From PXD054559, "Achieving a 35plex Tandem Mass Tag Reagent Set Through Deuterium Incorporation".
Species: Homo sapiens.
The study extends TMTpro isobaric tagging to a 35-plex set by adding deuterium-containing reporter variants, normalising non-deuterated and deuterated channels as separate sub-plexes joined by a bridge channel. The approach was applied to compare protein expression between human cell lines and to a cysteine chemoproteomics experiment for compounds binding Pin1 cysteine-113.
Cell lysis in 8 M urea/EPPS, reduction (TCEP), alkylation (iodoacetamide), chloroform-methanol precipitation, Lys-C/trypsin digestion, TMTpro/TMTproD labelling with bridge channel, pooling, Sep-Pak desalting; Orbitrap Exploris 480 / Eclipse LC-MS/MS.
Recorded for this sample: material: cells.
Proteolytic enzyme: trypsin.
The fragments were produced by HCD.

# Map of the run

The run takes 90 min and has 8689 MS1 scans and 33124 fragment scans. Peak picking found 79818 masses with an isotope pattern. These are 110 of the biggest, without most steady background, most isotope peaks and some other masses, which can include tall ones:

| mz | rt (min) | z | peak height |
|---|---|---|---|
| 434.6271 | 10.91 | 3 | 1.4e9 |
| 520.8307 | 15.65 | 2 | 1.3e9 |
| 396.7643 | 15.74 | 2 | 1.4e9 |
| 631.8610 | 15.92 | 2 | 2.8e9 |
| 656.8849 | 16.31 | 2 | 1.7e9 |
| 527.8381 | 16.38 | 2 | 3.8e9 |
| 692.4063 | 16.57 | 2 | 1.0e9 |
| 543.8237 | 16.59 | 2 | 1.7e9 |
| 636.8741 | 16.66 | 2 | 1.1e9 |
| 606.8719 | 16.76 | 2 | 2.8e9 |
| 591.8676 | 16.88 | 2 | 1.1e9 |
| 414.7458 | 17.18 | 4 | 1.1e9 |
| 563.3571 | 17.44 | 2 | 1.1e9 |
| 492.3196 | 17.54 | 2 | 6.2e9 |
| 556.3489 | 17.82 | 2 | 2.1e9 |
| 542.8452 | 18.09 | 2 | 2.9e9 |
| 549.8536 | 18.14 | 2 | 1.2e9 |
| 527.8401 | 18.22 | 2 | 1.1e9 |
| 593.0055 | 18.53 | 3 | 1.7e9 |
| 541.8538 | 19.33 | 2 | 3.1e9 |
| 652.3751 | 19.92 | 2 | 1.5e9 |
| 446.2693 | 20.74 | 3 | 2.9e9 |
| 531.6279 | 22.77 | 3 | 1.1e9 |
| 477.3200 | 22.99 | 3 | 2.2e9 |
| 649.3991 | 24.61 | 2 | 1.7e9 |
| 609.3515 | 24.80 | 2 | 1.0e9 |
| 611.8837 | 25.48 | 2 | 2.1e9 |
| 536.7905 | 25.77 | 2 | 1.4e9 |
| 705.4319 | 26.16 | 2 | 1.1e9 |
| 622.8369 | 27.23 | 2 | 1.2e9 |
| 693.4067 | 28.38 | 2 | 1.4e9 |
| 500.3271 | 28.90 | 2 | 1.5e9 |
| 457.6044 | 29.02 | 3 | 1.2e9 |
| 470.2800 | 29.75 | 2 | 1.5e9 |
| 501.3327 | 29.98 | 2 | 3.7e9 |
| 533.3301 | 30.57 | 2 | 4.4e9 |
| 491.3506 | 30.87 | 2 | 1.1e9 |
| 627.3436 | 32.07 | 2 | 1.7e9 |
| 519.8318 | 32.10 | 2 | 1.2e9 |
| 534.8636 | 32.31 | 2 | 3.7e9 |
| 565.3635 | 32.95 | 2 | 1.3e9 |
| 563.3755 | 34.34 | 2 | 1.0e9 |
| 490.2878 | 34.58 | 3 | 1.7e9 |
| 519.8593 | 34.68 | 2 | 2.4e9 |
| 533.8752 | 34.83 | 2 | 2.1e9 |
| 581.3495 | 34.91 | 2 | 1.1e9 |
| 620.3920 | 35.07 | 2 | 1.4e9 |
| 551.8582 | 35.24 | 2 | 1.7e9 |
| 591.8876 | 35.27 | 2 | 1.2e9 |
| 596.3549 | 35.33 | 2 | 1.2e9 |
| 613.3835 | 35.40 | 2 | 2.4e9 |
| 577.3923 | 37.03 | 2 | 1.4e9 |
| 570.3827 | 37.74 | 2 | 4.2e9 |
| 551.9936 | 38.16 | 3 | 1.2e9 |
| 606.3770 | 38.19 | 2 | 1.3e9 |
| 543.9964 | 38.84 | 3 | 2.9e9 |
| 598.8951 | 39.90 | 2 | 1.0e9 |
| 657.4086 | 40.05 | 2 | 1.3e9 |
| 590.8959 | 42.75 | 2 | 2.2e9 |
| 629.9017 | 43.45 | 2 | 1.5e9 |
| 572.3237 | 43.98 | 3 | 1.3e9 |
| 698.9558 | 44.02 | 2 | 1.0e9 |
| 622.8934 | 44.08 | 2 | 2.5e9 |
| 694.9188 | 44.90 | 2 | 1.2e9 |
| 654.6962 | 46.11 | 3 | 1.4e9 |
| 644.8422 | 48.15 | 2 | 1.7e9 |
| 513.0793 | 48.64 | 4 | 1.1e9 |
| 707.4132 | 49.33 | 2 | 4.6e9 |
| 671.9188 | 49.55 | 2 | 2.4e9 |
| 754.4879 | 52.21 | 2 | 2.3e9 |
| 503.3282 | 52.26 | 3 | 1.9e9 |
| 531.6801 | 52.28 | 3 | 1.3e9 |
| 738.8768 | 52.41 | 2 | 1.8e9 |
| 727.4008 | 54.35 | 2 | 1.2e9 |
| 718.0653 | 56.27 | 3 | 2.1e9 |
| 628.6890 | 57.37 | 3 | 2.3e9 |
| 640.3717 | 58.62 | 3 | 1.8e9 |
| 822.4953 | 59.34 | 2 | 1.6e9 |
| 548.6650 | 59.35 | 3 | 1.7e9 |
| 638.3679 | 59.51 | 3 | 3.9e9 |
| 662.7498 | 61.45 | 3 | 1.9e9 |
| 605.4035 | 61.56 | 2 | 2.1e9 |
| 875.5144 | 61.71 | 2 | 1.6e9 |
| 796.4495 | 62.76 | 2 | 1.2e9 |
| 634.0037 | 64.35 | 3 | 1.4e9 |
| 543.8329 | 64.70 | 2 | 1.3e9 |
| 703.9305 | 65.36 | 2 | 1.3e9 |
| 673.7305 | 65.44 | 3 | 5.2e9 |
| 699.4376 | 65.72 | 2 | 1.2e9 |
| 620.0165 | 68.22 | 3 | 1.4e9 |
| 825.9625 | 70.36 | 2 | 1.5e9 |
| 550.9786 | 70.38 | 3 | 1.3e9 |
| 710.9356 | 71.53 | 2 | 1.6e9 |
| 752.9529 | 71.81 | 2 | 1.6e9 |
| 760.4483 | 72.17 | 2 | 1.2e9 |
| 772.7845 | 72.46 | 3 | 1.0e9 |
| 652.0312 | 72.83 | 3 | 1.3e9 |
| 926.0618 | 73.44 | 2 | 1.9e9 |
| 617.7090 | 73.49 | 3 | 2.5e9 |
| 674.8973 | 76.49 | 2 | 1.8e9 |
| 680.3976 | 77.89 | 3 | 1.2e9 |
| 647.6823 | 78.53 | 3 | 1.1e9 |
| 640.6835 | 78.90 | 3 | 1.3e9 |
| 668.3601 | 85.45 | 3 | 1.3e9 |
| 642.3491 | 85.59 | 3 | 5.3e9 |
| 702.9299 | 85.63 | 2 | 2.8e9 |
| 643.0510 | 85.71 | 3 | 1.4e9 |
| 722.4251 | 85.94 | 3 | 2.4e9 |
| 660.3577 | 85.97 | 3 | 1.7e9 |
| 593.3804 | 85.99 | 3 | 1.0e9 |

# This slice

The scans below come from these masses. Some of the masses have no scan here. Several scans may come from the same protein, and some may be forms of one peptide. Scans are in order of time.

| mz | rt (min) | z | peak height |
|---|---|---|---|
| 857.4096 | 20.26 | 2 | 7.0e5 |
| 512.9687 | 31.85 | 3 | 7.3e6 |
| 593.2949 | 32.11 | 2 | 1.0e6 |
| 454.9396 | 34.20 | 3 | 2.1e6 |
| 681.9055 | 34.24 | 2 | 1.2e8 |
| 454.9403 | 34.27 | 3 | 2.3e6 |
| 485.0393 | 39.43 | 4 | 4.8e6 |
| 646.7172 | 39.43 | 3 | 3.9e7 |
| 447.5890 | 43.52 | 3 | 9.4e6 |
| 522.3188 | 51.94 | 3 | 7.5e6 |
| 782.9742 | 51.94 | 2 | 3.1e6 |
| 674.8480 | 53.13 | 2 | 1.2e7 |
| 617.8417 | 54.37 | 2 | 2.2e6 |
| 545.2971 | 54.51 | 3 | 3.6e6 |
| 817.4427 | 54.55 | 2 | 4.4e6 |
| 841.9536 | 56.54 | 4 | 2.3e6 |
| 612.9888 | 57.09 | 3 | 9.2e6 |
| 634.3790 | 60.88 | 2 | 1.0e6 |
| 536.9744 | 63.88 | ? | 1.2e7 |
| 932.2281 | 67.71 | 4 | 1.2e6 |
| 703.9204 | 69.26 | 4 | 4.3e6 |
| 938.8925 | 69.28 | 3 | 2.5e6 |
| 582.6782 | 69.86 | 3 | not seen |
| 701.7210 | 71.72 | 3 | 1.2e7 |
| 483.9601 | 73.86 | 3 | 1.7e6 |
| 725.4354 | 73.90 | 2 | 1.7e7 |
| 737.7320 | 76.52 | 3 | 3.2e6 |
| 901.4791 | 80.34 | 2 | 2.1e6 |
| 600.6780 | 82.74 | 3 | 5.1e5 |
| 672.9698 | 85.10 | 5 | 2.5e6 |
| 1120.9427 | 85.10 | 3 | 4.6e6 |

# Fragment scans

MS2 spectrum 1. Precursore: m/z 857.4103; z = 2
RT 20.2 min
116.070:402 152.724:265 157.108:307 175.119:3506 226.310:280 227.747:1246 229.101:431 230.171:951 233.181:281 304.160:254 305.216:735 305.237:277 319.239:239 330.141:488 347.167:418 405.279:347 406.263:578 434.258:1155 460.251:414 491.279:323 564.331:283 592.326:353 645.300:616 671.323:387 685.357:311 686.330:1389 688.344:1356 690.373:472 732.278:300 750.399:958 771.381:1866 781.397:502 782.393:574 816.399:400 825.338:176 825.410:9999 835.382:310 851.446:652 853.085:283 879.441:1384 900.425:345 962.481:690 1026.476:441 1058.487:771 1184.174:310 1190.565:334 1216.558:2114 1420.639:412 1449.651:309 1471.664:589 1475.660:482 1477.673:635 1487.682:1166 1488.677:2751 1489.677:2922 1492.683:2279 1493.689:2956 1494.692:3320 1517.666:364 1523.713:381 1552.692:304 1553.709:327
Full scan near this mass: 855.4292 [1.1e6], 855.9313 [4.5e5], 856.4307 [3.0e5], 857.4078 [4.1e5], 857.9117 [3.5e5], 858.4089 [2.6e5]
Peak identities:
y1 175.119
y3 347.167
y4 460.251
y6 688.344
y7 835.382
b1 434.258
b2 491.279
b3 592.326
b5 750.399
b6 879.441
b7 1026.476
y1-H2O 157.108
y3-NH3 330.141
y6-NH3 671.323
y7-CH4SO 771.381
y8-CH4SO 900.425
y10-CH4SO 1058.487
y12-CH4SO 1216.558
b7-CH4SO 962.481
b9-CH4SO 1190.565
a1 406.263
a3 564.331
a6 851.446
prec-CH4SO++ 825.410
cleaved tag 305.216
Best match: (+304.21)-EGTGTEM(+15.99)PMIGDR [99%]
Protein: Peptidyl-prolyl cis-trans isomerase FKBP4 (FKBP4, Q02790)

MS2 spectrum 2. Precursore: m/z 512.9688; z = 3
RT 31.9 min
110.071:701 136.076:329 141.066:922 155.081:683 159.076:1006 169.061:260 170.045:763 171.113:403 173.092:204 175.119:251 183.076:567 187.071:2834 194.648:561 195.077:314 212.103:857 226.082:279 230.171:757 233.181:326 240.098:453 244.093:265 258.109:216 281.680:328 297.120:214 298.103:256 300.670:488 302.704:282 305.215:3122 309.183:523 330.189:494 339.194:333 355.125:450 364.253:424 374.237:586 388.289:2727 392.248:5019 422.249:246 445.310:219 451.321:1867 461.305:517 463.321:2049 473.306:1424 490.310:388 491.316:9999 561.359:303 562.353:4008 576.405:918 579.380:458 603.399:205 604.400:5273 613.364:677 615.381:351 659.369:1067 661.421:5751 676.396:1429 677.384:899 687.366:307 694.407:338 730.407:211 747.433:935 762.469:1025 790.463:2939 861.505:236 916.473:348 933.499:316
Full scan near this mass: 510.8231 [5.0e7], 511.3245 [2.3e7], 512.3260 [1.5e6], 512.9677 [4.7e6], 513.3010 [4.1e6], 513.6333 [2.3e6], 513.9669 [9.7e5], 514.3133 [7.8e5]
Peak identities:
y1 451.321
y2 579.380
y3 676.396
y4 747.433
y6 933.499
b1 392.248
b2 491.316
b3 604.400
b4 661.421
b5 790.463
b6 861.505
y2-NH3 562.353
y2-NH3++ 281.680
y3-NH3 659.369
y3-NH3++ 330.189
y4-NH3 730.407
y6-NH3 916.473
b2-H2O 473.306
a1 364.253
a2 463.321
a3 576.405
a5 762.469
int(AD(-18.01)-CO) 141.066
int(GE-CO) 159.076
int(AD(-18.01)) 169.061
int(LG) 171.113
int(GE) 187.071
int(D(-18.01)Q) 226.082
int(GEA-H2O) 240.098
int(GEA) 258.109
int(AD(-18.01)Q) 297.120
int(EAD(-18.01)) 298.103
int(GEAD(-18.01)) 355.125
cleaved tag 305.215
Best match: (+304.21)-SVLGEAD(-18.01)QK(+304.21) [90%]
Protein: Alanine--tRNA ligase, cytoplasmic (AARS1, P49588)

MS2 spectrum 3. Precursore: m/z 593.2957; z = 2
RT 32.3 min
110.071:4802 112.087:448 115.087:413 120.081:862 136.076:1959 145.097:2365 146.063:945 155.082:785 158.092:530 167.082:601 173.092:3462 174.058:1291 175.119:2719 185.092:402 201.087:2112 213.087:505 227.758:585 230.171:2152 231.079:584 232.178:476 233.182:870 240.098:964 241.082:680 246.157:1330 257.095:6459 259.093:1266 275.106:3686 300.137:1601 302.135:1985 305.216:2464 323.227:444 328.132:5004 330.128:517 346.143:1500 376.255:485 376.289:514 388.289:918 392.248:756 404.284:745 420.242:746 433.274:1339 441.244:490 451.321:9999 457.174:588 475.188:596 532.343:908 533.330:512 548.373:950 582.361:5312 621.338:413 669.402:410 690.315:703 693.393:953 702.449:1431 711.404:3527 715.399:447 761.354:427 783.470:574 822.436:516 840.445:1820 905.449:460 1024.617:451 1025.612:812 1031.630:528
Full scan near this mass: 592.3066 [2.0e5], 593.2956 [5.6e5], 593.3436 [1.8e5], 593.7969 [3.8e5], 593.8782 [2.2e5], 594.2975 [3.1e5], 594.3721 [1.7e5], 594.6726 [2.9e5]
Peak identities:
y1 451.321
y2 582.361
y3 711.404
y4 840.445
b1 174.058
b2 275.106
b3 346.143
b4 475.188
y3-H2O 693.393
y4-H2O 822.436
b2-H2O 257.095
b3-H2O 328.132
b4-H2O 457.174
a1 146.063
int(TA-CO) 145.097
int(TA-H2O) 155.082
int(TA) 173.092
int(AE) 201.087
int(EE-H2O) 241.082
int(EE) 259.093
int(TAE) 302.135
int(AEE) 330.128
cleaved tag 305.216
Best match: (+42.01)-MTAEEMK(+304.21) [99%]
Protein: Peptidyl-prolyl cis-trans isomerase FKBP4 (FKBP4, Q02790)

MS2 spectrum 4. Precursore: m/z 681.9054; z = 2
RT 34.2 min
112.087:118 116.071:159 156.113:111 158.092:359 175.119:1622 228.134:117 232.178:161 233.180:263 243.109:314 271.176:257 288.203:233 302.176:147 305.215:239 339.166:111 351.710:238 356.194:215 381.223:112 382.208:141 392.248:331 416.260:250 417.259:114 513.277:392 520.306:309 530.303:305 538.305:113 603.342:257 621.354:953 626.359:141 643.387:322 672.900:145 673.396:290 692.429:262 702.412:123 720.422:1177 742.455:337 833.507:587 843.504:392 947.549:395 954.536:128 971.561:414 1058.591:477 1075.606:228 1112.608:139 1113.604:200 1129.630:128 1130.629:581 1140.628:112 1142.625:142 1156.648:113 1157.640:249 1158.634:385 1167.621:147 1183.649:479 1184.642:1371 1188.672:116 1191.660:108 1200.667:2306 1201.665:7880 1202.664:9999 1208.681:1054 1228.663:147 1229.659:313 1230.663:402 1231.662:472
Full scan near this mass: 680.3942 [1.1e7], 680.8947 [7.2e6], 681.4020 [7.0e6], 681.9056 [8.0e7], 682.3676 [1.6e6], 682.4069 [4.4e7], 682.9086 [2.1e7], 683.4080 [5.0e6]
Peak identities:
y1 175.119
y2 288.203
y3 416.260
y4 530.303
y5 643.387
y6 742.455
y7 843.504
y8 971.561
b1 392.248
b2 520.306
b3 621.354
b4 720.422
b5 833.507
b6 947.549
b7 1075.606
y1-NH3 158.092
y2-NH3 271.176
y4-NH3 513.277
y5-NH3 626.359
y8-NH3 954.536
b3-H2O 603.342
b4-H2O 702.412
b7-NH3 1058.591
a4 692.429
prec-H2O++ 672.900
prec-NH3++ 673.396
int(LNQ) 356.194
imm(R-NH3) 112.087
cleaved tag 305.215
Best match: (+304.21)-SQTVLNQLR [99%]
Protein: Epidermal growth factor receptor kinase substrate 8-like protein 2 (EPS8L2, Q9H6S3)

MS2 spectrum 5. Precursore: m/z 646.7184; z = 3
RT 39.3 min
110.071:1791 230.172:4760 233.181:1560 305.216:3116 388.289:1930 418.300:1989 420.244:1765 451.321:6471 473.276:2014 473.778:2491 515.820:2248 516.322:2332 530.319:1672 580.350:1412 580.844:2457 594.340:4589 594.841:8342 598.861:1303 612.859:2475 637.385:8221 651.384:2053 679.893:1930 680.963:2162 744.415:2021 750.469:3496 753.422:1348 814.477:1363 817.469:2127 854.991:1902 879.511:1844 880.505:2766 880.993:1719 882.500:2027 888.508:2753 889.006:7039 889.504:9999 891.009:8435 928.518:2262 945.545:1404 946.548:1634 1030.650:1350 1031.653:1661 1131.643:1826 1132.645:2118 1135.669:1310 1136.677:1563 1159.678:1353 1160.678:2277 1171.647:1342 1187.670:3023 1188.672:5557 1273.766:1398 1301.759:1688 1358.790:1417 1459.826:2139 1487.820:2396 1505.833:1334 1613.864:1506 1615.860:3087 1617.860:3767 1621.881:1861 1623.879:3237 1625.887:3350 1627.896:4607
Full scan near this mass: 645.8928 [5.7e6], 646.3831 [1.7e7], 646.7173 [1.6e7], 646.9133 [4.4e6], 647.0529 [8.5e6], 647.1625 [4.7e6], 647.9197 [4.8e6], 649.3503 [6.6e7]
Peak identities:
y1 451.321
y3 637.385
y4 750.469
y5 879.511
b1 418.300
b5 945.545
b5++ 473.276
b7 1187.670
b7++ 594.340
b4-NH3 814.477
b5-NH3 928.518
a7 1159.678
cleaved tag 305.216
b5++ iso1 473.778
b7++ iso1 594.841
b5 iso1 946.548
a7 iso1 1160.678
b7 iso1 1188.672
Best match: (+304.21)-LRQENIELGEK(+304.21) as its M+1 isotope [99%]
Protein: Gamma-taxilin (TXLNG, Q9NUQ3)

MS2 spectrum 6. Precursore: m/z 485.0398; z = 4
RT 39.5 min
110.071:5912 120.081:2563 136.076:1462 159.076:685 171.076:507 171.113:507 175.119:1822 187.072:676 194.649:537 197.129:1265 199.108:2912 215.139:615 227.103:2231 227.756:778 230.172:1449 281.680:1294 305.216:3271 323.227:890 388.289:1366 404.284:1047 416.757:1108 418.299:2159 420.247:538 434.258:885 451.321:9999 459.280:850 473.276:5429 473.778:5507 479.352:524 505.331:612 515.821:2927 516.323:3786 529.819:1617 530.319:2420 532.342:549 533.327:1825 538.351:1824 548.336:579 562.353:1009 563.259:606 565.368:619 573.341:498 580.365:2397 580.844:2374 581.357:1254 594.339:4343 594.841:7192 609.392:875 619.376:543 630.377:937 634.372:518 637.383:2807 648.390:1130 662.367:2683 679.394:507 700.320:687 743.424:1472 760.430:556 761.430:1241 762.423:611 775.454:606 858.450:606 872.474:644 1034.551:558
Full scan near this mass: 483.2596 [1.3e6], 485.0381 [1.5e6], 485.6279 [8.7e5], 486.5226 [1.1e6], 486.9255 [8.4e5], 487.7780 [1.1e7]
Peak identities:
y1 451.321
y2 580.365
y3 637.383
y10++ 760.430
b1 418.299
b5++ 473.276
b6++ 529.819
b7++ 594.339
b9++ 679.394
y2-H2O 562.353
y2-H2O++ 281.680
y3-H2O 619.376
cleaved tag 305.216
b5++ iso1 473.778
Best match: (+304.21)-LRQENIELGEK(+304.21) [99%]
Protein: Gamma-taxilin (TXLNG, Q9NUQ3)

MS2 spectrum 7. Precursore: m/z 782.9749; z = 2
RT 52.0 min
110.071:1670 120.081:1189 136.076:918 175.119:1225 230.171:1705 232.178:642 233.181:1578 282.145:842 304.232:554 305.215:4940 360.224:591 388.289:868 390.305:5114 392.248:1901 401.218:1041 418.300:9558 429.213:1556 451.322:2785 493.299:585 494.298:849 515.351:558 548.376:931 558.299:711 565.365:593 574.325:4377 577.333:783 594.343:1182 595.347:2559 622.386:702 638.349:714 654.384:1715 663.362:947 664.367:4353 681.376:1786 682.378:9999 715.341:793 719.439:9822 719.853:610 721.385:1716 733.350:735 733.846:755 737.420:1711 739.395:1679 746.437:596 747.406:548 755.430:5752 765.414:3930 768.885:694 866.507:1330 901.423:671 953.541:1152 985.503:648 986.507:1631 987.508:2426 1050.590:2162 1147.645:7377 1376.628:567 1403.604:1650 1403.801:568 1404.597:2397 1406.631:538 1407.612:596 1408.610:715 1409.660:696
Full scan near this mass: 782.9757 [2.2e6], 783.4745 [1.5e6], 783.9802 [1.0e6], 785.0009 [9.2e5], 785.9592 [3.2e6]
Peak identities:
y1 451.322
y2 565.365
y3 622.386
y4 719.439
y4++ 360.224
y5 866.507
y6 953.541
y7 1050.590
y8 1147.645
y8++ 574.325
b1 418.300
b2 515.351
a1 390.305
int(PPS) 282.145
int(PPSF) 429.213
imm(F) 120.081
cleaved tag 305.215
Best match: (+304.21)-LPPSFPGNK(+304.21) [99%]
Protein: Epidermal growth factor receptor kinase substrate 8-like protein 2 (EPS8L2, Q9H6S3)

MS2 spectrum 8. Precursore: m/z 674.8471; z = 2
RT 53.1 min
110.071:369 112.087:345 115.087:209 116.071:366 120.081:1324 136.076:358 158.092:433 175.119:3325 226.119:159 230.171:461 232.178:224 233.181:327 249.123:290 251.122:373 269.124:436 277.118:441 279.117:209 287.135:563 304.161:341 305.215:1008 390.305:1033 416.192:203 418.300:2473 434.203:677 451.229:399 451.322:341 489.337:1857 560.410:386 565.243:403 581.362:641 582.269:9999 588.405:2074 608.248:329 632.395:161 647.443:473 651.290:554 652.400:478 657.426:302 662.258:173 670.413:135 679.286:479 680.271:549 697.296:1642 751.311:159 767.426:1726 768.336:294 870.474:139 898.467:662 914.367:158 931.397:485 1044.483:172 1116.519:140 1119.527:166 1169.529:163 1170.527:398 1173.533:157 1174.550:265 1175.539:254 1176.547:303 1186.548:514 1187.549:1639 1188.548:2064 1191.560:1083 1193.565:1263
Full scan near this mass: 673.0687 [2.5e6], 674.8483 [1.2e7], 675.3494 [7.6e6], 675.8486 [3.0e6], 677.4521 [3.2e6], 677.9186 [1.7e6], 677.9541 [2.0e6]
Peak identities:
y1 175.119
y2 304.161
y3 451.229
y4 582.269
y5 697.296
y6 768.336
y7 931.397
b1 418.300
b2 581.362
b3 652.400
b4 767.426
b5 898.467
y1-NH3 158.092
y2-NH3 287.135
y3-NH3 434.203
y4-NH3 565.243
y5-H2O 679.286
y5-NH3 680.271
y6-NH3 751.311
y7-NH3 914.367
a1 390.305
a5 870.474
int(FE-CO) 249.123
int(MF-CO) 251.122
int(FE) 277.118
int(MF) 279.117
imm(R-NH3) 112.087
imm(F) 120.081
imm(Y) 136.076
cleaved tag 305.215
Best match: (+304.21)-LYAN(+0.98)MFER [99%]
Protein: Peptidyl-prolyl cis-trans isomerase FKBP4 (FKBP4, Q02790)

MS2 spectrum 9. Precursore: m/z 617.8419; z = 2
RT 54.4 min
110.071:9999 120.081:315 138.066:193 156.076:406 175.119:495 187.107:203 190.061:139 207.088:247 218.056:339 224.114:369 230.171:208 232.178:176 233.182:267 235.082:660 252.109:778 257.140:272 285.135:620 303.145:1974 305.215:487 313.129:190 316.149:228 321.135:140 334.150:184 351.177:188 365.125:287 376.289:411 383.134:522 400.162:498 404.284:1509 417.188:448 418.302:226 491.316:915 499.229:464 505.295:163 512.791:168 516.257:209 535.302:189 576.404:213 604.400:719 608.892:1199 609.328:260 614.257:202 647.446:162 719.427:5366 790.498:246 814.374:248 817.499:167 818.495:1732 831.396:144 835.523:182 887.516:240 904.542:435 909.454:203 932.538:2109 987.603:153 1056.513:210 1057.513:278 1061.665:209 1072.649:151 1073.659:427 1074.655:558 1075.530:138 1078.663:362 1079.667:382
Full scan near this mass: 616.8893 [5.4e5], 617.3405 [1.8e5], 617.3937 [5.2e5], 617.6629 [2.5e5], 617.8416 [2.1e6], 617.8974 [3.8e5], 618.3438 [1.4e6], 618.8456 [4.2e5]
Peak identities:
y2 303.145
y3 417.188
y4 516.257
y5++ 316.149
y7 831.396
b1 404.284
b2 491.316
b3 604.400
b4 719.427
b5 818.495
b6 932.538
b7++ 535.302
y2-H2O 285.135
y3-NH3 400.162
y4-NH3 499.229
y5-NH3 614.257
y7-NH3 814.374
a1 376.289
a3 576.404
a5 790.498
a6 904.542
prec-NH3++ 609.328
int(NH-CO) 224.114
int(NH) 252.109
int(VNH) 351.177
imm(H) 110.071
imm(F) 120.081
cleaved tag 305.215
Best match: (+304.21)-VSLDVNHF [99%]
Protein: Heat shock protein beta-1 (HSPB1, P04792)

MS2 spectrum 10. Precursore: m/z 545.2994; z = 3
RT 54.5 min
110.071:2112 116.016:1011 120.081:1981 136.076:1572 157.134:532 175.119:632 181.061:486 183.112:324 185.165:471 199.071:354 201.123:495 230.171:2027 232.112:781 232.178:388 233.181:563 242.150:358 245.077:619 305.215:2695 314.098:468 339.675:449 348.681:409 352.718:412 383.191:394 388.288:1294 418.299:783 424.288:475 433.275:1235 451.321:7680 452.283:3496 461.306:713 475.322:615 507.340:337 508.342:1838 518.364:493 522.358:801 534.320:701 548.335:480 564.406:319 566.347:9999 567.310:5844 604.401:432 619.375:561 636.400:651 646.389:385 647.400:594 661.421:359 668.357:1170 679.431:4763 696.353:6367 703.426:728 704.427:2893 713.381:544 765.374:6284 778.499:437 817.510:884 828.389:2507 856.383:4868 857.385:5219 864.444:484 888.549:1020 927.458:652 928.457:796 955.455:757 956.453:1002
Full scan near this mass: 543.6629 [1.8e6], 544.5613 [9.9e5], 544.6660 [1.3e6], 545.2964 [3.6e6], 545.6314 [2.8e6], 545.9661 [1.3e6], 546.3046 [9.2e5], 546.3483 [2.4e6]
Peak identities:
y1 451.321
y2 566.347
y3 679.431
y4 778.499
b1 452.283
b2 567.310
b3 696.353
b4 856.383
b5 955.455
y2-H2O 548.335
y3-H2O 661.421
a1 424.288
a3 668.357
a4 828.389
a5 927.458
int(DE) 245.077
imm(F) 120.081
cleaved tag 305.215
b4 iso1 857.385
Best match: (+304.21)-FDEC(+57.02)VLDK(+304.21) [99%]
Protein: NADH dehydrogenase [ubiquinone] 1 alpha subcomplex subunit 8 (NDUFA8, P51970)

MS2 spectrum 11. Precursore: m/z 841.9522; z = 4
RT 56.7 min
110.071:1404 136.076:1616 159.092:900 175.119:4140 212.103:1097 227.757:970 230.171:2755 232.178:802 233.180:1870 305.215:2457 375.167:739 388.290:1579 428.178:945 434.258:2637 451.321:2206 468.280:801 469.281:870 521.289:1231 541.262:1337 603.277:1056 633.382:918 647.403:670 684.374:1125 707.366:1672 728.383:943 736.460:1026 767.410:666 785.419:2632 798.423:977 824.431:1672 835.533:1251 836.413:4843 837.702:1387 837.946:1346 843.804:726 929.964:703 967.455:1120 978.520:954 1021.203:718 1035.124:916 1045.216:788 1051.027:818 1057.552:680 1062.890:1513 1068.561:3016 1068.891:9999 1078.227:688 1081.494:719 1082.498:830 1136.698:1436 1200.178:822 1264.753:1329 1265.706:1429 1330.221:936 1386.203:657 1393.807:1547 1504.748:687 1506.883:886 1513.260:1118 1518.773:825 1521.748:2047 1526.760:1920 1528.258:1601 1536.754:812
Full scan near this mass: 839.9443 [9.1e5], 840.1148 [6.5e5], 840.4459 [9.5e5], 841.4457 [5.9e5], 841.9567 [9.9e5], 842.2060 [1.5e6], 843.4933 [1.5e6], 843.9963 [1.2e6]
Peak identities:
y1 175.119
y3 736.460
y4 835.533
y7 1136.698
y8 1264.753
y9 1393.807
y10 1506.883
y16+++ 843.804
b1 434.258
b2 521.289
b3 707.366
b4 836.413
b5 967.455
b6 1081.494
b10++ 929.964
b12++ 1051.027
prec-NH3++++ 837.702
imm(W) 159.092
cleaved tag 305.215
prec-NH3++++ iso1 837.946
b6 iso1 1082.498
Best match: (+304.21)-ESWEMNSEEK(+304.21)LEQSTIVK(+304.21)ER [99%]
Protein: Peptidyl-prolyl cis-trans isomerase FKBP4 (FKBP4, Q02790)

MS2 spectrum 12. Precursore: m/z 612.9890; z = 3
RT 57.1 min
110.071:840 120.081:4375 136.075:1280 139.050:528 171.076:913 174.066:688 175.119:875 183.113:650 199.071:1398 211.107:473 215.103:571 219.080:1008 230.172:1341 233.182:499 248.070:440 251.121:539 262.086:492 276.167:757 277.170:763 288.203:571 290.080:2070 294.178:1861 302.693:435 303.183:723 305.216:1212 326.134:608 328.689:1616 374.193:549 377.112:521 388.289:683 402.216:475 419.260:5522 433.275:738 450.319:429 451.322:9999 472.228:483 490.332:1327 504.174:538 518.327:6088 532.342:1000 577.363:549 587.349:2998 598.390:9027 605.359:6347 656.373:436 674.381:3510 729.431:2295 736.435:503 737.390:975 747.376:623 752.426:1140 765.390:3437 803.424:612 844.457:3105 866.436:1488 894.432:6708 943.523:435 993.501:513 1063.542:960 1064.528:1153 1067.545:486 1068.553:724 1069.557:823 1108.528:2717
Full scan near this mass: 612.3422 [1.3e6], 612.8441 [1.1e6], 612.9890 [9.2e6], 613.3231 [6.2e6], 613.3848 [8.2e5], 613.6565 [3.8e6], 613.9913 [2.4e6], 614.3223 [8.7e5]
Peak identities:
y1 451.322
y2 598.390
y3 729.431
y4 844.457
y5 943.523
b1 419.260
b2 518.327
b3 605.359
b4 765.390
b5 894.432
b6 993.501
b7 1108.528
b3-H2O 587.349
b4-H2O 747.376
a2 490.332
a3 577.363
a4 737.390
a5 866.436
int(VD) 215.103
int(SC(+57.02)) 248.070
int(C(+57.02)E-CO) 262.086
int(C(+57.02)E) 290.080
int(SC(+57.02)E) 377.112
int(C(+57.02)EVD) 504.174
imm(F) 120.081
cleaved tag 305.216
Best match: (+304.21)-NVSC(+57.02)EVDMFK(+304.21) [99%]
Protein: Polyribonucleotide nucleotidyltransferase 1, mitochondrial (PNPT1, Q8TCS8)

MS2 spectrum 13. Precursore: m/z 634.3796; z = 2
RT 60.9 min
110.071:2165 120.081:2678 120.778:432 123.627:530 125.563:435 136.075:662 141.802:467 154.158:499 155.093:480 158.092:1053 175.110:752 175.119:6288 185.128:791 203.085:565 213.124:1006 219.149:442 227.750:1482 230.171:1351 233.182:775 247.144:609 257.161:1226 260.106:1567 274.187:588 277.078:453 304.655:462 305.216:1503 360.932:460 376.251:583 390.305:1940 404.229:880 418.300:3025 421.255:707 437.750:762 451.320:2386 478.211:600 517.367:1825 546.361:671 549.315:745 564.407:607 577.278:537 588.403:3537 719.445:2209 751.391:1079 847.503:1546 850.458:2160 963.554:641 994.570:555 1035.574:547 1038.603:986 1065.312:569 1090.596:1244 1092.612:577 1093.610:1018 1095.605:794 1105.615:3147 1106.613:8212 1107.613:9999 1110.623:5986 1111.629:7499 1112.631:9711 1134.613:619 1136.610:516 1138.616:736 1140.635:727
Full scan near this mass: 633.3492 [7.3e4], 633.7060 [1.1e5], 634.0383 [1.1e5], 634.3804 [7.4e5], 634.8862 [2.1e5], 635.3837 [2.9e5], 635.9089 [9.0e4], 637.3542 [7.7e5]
Peak identities:
y1 175.119
y2 274.187
y3 421.255
y4 549.315
y6 751.391
y7 850.458
b1 418.300
b2 517.367
b3 588.403
b4 719.445
b5 847.503
b6 994.570
y1-NH3 158.092
y2-NH3 257.161
y3-NH3 404.229
a1 390.305
int(AMQF) 478.211
imm(F) 120.081
cleaved tag 305.216
Best match: (+304.21)-IVAMQFVR [99%]
Protein: Dihydropyrimidine dehydrogenase [NADP(+)] (DPYD, Q12882)

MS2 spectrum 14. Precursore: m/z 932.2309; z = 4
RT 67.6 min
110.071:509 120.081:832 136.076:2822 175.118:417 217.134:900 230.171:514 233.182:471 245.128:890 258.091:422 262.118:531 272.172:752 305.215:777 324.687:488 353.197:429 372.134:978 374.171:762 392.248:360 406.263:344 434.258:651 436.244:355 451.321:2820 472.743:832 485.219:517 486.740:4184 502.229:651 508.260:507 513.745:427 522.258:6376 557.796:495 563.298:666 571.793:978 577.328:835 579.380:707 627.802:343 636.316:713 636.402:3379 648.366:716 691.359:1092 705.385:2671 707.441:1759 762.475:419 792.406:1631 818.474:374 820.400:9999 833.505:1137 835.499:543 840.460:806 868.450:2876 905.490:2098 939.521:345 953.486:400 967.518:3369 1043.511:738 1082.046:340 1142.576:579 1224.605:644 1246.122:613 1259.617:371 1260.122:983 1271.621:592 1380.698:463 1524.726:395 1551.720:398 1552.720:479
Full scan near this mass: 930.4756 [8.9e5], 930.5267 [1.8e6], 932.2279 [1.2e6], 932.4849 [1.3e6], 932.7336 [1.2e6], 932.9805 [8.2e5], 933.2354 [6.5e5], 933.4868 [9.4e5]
Peak identities:
y1 451.321
y2 579.380
y3 636.402
y4 707.441
y5 835.499
y24+++ 953.486
b1 392.248
b3 577.328
b4 648.366
b5 705.385
b6 868.450
b7 967.518
b9 1224.605
b22++ 1259.617
y5-NH3 818.474
a6 840.460
a7 939.521
int(PC(+57.02)N) 372.134
int(PFE) 374.171
int(PC(+57.02)NI) 485.219
int(PFEQ) 502.229
imm(F) 120.081
imm(Y) 136.076
cleaved tag 305.215
b22++ iso1 1260.122
Best match: (+304.21)-SGQAGYVPC(+57.02)NILGEARPEDAGAPFEQAGQK(+304.21) [90%]
Protein: Epidermal growth factor receptor kinase substrate 8-like protein 2 (EPS8L2, Q9H6S3)

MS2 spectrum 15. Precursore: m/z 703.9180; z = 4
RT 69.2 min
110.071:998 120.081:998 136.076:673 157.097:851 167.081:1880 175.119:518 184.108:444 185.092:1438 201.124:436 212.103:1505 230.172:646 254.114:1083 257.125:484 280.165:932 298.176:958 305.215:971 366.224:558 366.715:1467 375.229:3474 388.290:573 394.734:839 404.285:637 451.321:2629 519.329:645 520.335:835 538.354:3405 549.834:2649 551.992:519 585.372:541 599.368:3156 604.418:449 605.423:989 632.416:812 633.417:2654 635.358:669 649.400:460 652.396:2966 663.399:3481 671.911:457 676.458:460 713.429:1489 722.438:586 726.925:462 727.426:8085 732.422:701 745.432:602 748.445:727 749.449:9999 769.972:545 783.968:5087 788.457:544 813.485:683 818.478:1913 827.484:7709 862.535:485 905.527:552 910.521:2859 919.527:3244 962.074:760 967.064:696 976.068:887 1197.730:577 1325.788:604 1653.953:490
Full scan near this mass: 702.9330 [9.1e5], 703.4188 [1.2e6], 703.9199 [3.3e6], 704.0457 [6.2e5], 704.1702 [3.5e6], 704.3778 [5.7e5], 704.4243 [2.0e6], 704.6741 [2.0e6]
Peak identities:
y1 451.321
y2 538.354
y3 652.396
y4 749.449
y4++ 375.229
y5 862.535
b8++ 549.834
b9 1197.730
b9++ 599.368
b10 1325.788
b10++ 663.399
b11++ 727.426
b12++ 783.968
b13 1653.953
b13++ 827.484
b15++ 919.527
b16++ 976.068
y4-NH3 732.422
y4-H2O++ 366.224
y4-NH3++ 366.715
b13-H2O++ 818.478
b15-H2O++ 910.521
b16-H2O++ 967.064
int(SP-CO) 157.097
int(SP-H2O) 167.081
int(PN-CO) 184.108
int(SP) 185.092
int(LS) 201.124
int(PN) 212.103
int(QQ) 257.125
int(LSP-H2O) 280.165
int(LSP) 298.176
cleaved tag 305.215
Best match: (+304.21)-TASRPAPLVQQLSPSLLPNSK(+304.21) [99%]
Protein: ATPase MORC2 (MORC2, Q9Y6X9)

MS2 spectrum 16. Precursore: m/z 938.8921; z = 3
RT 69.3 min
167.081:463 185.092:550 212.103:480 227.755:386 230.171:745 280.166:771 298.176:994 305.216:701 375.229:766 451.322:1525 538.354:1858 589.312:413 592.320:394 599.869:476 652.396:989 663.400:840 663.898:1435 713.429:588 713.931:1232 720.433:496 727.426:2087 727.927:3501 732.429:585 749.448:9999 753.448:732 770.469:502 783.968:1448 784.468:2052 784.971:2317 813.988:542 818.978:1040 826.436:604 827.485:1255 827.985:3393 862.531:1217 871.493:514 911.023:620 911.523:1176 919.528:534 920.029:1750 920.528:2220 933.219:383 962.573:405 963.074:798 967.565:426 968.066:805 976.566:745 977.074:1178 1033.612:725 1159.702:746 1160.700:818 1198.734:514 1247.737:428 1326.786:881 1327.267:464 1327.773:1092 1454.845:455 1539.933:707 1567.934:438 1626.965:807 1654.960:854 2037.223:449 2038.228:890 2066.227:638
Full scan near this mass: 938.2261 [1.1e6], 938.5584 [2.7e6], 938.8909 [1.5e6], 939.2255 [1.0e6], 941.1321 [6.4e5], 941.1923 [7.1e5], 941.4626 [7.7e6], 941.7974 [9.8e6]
Peak identities:
y1 451.322
y2 538.354
y3 652.396
y4 749.448
y4++ 375.229
y5 862.531
y8 1159.702
y15++ 963.074
b4 720.433
b10++ 663.400
b11++ 727.426
b12++ 783.968
b13++ 827.485
b15++ 919.528
y4-NH3 732.429
b6-NH3 871.493
b7-H2O 967.565
b13-NH3++ 818.978
int(LSP-H2O) 280.166
int(LSP) 298.176
cleaved tag 305.216
b10++ iso1 663.898
b11++ iso1 727.927
b12++ iso1 784.468
b12++ iso2 784.971
b13++ iso1 827.985
b15++ iso1 920.029
b15++ iso2 920.528
y8 iso1 1160.700
Best match: (+304.21)-TASRPAPLVQQLSPSLLPNSK(+304.21) as its M+2 isotope [98%]
Protein: ATPase MORC2 (MORC2, Q9Y6X9)

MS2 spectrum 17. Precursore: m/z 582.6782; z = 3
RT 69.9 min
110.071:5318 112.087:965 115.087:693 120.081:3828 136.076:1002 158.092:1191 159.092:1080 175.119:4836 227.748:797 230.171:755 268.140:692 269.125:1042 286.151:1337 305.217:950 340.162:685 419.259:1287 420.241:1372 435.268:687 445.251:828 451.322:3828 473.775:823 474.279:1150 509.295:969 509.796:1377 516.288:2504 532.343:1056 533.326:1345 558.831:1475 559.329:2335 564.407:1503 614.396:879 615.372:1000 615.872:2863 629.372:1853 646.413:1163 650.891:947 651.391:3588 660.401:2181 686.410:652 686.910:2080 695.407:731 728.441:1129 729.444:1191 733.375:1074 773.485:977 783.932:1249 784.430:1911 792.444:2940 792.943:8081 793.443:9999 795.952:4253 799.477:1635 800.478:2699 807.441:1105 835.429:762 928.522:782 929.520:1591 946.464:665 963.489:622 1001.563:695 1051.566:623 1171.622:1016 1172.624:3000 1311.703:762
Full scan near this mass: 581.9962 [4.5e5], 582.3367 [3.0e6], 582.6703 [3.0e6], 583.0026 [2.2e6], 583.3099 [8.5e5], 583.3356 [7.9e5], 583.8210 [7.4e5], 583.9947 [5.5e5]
Peak identities:
y1 175.119
y4 445.251
y5 516.288
y6 629.372
y7 728.441
y8 799.477
y9 928.522
y11 1171.622
b5++ 473.775
b6++ 509.295
b7++ 558.831
b8++ 615.372
b9++ 650.891
b10++ 686.410
y1-NH3 158.092
y2-NH3 286.151
b3-NH3 614.396
b4-NH3 800.478
b5-NH3 929.520
imm(R-NH3) 112.087
imm(W) 159.092
cleaved tag 305.217
b5++ iso1 474.279
b6++ iso1 509.796
b7++ iso1 559.329
b8++ iso1 615.872
b9++ iso1 651.391
b10++ iso1 686.910
y7 iso1 729.444
y11 iso1 1172.624
Best match: (+304.21)-LRGWEAVLAAAQR as its M+1 isotope [99%]
Protein: Reticulophagy regulator 2 (RETREG2, Q8NC44)

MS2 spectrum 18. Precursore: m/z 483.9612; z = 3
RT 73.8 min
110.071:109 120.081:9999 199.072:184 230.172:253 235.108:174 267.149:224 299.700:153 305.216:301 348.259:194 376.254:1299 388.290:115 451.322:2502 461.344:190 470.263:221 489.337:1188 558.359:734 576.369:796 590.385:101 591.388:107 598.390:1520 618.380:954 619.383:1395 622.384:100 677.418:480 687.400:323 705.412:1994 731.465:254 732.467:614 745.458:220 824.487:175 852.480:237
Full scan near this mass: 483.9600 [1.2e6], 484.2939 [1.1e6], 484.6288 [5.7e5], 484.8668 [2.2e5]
Peak identities:
y1 451.322
y2 598.390
y2++ 299.700
y3 745.458
b1 376.254
b2 489.337
b3 576.369
b4 705.412
b5 852.480
b3-H2O 558.359
b4-H2O 687.400
a1 348.259
a2 461.344
a4 677.418
a5 824.487
imm(F) 120.081
cleaved tag 305.216
Best match: (+304.21)-ALSEFFK(+304.21) [99%]
Protein: Isoform 8 of Filamin-B (FLNB, O75369-8)

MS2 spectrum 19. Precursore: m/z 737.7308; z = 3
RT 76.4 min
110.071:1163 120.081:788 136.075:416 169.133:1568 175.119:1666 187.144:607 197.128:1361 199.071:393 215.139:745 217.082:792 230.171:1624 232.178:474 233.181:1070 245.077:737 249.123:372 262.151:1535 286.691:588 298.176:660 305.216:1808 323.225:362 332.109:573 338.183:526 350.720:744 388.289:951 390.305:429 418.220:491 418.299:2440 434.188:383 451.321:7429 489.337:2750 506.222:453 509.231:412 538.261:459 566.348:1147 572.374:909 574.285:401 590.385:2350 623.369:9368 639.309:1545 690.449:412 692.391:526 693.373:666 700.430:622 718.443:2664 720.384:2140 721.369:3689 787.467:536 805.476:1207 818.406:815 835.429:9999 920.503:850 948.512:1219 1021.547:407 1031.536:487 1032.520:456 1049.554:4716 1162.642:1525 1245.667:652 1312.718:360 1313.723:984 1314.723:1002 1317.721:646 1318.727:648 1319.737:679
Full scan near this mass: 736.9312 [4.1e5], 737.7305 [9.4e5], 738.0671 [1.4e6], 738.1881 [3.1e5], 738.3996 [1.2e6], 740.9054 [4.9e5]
Peak identities:
y1 175.119
y2 262.151
y4 538.261
y5 639.309
y7 835.429
y7++ 418.220
y8 948.512
b1 418.299
b2 489.337
b3 590.385
b4 718.443
b5 805.476
b6 920.503
b7 1049.554
b8 1162.642
y7-NH3 818.406
b3-H2O 572.374
b4-H2O 700.430
b5-H2O 787.467
b7-H2O 1031.536
b7-NH3 1032.520
b9-H2O 1245.667
a1 390.305
a4 690.449
a7 1021.547
int(PV-CO) 169.133
int(IT-CO) 187.144
int(PV) 197.128
int(ES-H2O) 199.071
int(IT) 215.139
int(ES) 217.082
int(N(+0.98)E) 245.077
int(TF) 249.123
int(PVT) 298.176
int(SN(+0.98)E) 332.109
int(PVTFE) 574.285
imm(F) 120.081
cleaved tag 305.216
Best match: (+304.21)-LATQSN(+0.98)EITIPVTFESR [99%]
Protein: Heat shock protein beta-1 (HSPB1, P04792)

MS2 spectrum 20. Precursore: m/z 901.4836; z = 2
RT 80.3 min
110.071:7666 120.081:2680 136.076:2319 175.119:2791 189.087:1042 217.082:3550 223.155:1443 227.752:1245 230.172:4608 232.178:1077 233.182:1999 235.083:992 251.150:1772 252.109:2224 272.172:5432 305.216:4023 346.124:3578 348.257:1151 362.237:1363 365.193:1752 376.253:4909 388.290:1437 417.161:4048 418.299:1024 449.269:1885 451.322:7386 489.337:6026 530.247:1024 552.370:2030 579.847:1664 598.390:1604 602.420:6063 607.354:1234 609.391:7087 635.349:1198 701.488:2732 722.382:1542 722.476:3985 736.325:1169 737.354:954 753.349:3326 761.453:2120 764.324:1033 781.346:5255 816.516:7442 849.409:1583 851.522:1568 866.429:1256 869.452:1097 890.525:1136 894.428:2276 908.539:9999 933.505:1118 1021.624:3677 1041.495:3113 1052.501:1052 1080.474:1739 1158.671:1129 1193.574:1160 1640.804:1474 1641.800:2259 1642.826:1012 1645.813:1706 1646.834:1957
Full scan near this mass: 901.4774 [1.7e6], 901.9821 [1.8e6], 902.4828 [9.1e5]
Peak identities:
y1 451.322
y2 598.390
y3 761.453
y5 933.505
b1 362.237
b2 449.269
b3 635.349
b4 722.382
b5 869.452
b7 1041.495
a3 607.354
imm(F) 120.081
imm(Y) 136.076
cleaved tag 305.216
Best match: (+304.21)-GSWSFGDYFK(+304.21) [90%]
Protein: Alanine--tRNA ligase, cytoplasmic (AARS1, P49588)

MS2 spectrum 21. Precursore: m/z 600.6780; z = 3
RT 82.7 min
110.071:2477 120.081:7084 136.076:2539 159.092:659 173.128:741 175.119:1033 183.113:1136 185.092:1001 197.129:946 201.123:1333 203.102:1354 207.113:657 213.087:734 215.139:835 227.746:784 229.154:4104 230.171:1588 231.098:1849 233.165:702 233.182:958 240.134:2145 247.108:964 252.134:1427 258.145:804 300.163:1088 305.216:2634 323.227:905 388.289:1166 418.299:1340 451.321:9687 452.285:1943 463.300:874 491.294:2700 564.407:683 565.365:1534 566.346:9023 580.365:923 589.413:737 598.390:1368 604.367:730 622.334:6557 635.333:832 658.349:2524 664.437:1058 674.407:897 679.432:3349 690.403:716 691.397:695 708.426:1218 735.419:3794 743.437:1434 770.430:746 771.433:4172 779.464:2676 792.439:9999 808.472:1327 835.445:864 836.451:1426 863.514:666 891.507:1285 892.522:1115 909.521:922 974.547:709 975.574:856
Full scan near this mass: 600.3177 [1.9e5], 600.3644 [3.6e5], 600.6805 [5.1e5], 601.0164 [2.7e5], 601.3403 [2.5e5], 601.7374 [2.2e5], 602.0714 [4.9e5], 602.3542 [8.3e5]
Peak identities:
y1 451.321
y2 566.346
y3 679.432
y4 808.472
y5 909.521
b1 491.294
b2 622.334
b3 735.419
b4 792.439
b5 891.507
b6-H2O 974.547
a1 463.300
a5 863.514
int(VT-CO) 173.128
int(VT-H2O) 183.113
int(VT) 201.123
int(TE-CO) 203.102
int(TE-H2O) 213.087
int(TE) 231.098
int(GVT-H2O) 240.134
int(GVT) 258.145
imm(W) 159.092
cleaved tag 305.216
Best match: (+304.21)-WMIGVTEIDK(+304.21) [99%]
Protein: 1-acyl-sn-glycerol-3-phosphate acyltransferase delta (AGPAT4, Q9NRZ5)

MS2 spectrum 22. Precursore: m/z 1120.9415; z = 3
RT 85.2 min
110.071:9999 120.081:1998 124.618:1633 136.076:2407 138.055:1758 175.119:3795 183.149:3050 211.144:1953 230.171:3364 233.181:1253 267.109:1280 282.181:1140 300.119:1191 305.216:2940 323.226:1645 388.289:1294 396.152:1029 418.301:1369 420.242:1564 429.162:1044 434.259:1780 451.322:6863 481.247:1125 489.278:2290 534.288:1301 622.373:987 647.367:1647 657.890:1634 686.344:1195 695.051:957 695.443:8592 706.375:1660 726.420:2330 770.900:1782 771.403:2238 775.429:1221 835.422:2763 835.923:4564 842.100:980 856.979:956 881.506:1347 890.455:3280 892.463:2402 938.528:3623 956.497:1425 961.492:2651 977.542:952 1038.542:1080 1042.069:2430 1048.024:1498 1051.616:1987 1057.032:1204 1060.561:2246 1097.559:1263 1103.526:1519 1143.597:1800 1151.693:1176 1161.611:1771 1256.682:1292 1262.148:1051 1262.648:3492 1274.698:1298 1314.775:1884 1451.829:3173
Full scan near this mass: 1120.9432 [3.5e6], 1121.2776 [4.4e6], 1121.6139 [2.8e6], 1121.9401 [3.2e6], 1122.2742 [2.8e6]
Peak identities:
y1 451.322
y3 695.443
y5 881.506
y6 938.528
y7 1051.616
b1 420.242
b2 534.288
b3 647.367
b4 775.429
b5 890.455
b6 961.492
b7 1060.561
b8 1161.611
b9 1274.698
b10++ 706.375
b11++ 770.900
b12++ 835.422
b8-H2O 1143.597
b9-H2O 1256.682
b16-NH3++ 1048.024
b17-NH3++ 1097.559
int(HE) 267.109
int(HEE) 396.152
imm(H) 110.071
imm(F) 120.081
cleaved tag 305.216
b11++ iso1 771.403
b12++ iso1 835.923
Best match: (+304.21)-DNIQDAVTIHEEIQNSVVLGGEPFK(+304.21) [99%]
Protein: Zinc finger FYVE domain-containing protein 16 (ZFYVE16, Q7Z3T8)

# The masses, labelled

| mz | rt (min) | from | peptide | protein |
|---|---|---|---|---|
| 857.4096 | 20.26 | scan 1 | (+304.21)-EGTGTEM(+15.99)PMIGDR | FKBP4 |
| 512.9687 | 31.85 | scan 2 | (+304.21)-SVLGEAD(-18.01)QK(+304.21) | AARS1 |
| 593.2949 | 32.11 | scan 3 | (+42.01)-MTAEEMK(+304.21) | FKBP4 |
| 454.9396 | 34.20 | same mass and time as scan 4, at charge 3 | (+304.21)-SQTVLNQLR | EPS8L2 |
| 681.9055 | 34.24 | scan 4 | (+304.21)-SQTVLNQLR | EPS8L2 |
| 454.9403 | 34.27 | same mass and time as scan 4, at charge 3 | (+304.21)-SQTVLNQLR | EPS8L2 |
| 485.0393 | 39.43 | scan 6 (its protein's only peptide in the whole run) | (+304.21)-LRQENIELGEK(+304.21) | TXLNG (rests on one peptide) |
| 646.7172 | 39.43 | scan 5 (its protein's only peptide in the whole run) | (+304.21)-LRQENIELGEK(+304.21) as its M+1 isotope | TXLNG (rests on one peptide) |
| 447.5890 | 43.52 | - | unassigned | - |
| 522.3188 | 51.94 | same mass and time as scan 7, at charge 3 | (+304.21)-LPPSFPGNK(+304.21) | EPS8L2 |
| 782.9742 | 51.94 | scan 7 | (+304.21)-LPPSFPGNK(+304.21) | EPS8L2 |
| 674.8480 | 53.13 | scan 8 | (+304.21)-LYAN(+0.98)MFER | FKBP4 |
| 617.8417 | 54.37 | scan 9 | (+304.21)-VSLDVNHF | HSPB1 |
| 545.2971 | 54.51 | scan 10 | (+304.21)-FDEC(+57.02)VLDK(+304.21) | NDUFA8 |
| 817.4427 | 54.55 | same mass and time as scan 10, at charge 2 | (+304.21)-FDEC(+57.02)VLDK(+304.21) | NDUFA8 |
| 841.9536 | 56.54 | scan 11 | (+304.21)-ESWEMNSEEK(+304.21)LEQSTIVK(+304.21)ER | FKBP4 |
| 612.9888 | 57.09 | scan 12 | (+304.21)-NVSC(+57.02)EVDMFK(+304.21) | PNPT1 |
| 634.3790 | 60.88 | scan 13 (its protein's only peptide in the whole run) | (+304.21)-IVAMQFVR | DPYD (rests on one peptide) |
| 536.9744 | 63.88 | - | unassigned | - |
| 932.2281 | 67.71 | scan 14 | (+304.21)-SGQAGYVPC(+57.02)NILGEARPEDAGAPFEQAGQK(+304.21) | EPS8L2 |
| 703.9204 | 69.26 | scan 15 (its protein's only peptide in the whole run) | (+304.21)-TASRPAPLVQQLSPSLLPNSK(+304.21) | MORC2 (rests on one peptide) |
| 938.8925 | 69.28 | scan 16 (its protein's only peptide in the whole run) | (+304.21)-TASRPAPLVQQLSPSLLPNSK(+304.21) as its M+2 isotope | MORC2 (rests on one peptide) |
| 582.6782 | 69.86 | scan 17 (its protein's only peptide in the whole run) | (+304.21)-LRGWEAVLAAAQR as its M+1 isotope | RETREG2 (rests on one peptide) |
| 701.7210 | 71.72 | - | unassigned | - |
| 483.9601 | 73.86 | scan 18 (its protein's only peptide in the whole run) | (+304.21)-ALSEFFK(+304.21) | FLNB (rests on one peptide) |
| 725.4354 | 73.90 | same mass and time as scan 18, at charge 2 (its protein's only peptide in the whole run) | (+304.21)-ALSEFFK(+304.21) | FLNB (rests on one peptide) |
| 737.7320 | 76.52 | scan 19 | (+304.21)-LATQSN(+0.98)EITIPVTFESR | HSPB1 |
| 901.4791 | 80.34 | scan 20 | (+304.21)-GSWSFGDYFK(+304.21) | AARS1 |
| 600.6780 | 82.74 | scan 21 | (+304.21)-WMIGVTEIDK(+304.21) | AGPAT4 |
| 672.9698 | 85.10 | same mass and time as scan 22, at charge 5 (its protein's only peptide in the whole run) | (+304.21)-DNIQDAVTIHEEIQNSVVLGGEPFK(+304.21) | ZFYVE16 (rests on one peptide) |
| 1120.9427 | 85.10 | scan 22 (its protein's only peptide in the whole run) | (+304.21)-DNIQDAVTIHEEIQNSVVLGGEPFK(+304.21) | ZFYVE16 (rests on one peptide) |

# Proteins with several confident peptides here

- Scans 1, 3, 8 and 11: 4 peptides of Peptidyl-prolyl cis-trans isomerase FKBP4 (FKBP4, Q02790). These scans cover residues 1-7, 40-52, 257-276 and 410-417 of its 459 residues.
- Scans 2 and 20: 2 peptides of Alanine--tRNA ligase, cytoplasmic (AARS1, P49588). These scans cover residues 102-111 and 617-625 of its 968 residues.
- Scans 4, 7 and 14: 3 peptides of Epidermal growth factor receptor kinase substrate 8-like protein 2 (EPS8L2, Q9H6S3). These scans cover residues 123-131, 535-564 and 575-583 of its 715 residues.
- Scans 9 and 19: 2 peptides of Heat shock protein beta-1 (HSPB1, P04792). These scans cover residues 97-104 and 172-188 of its 205 residues.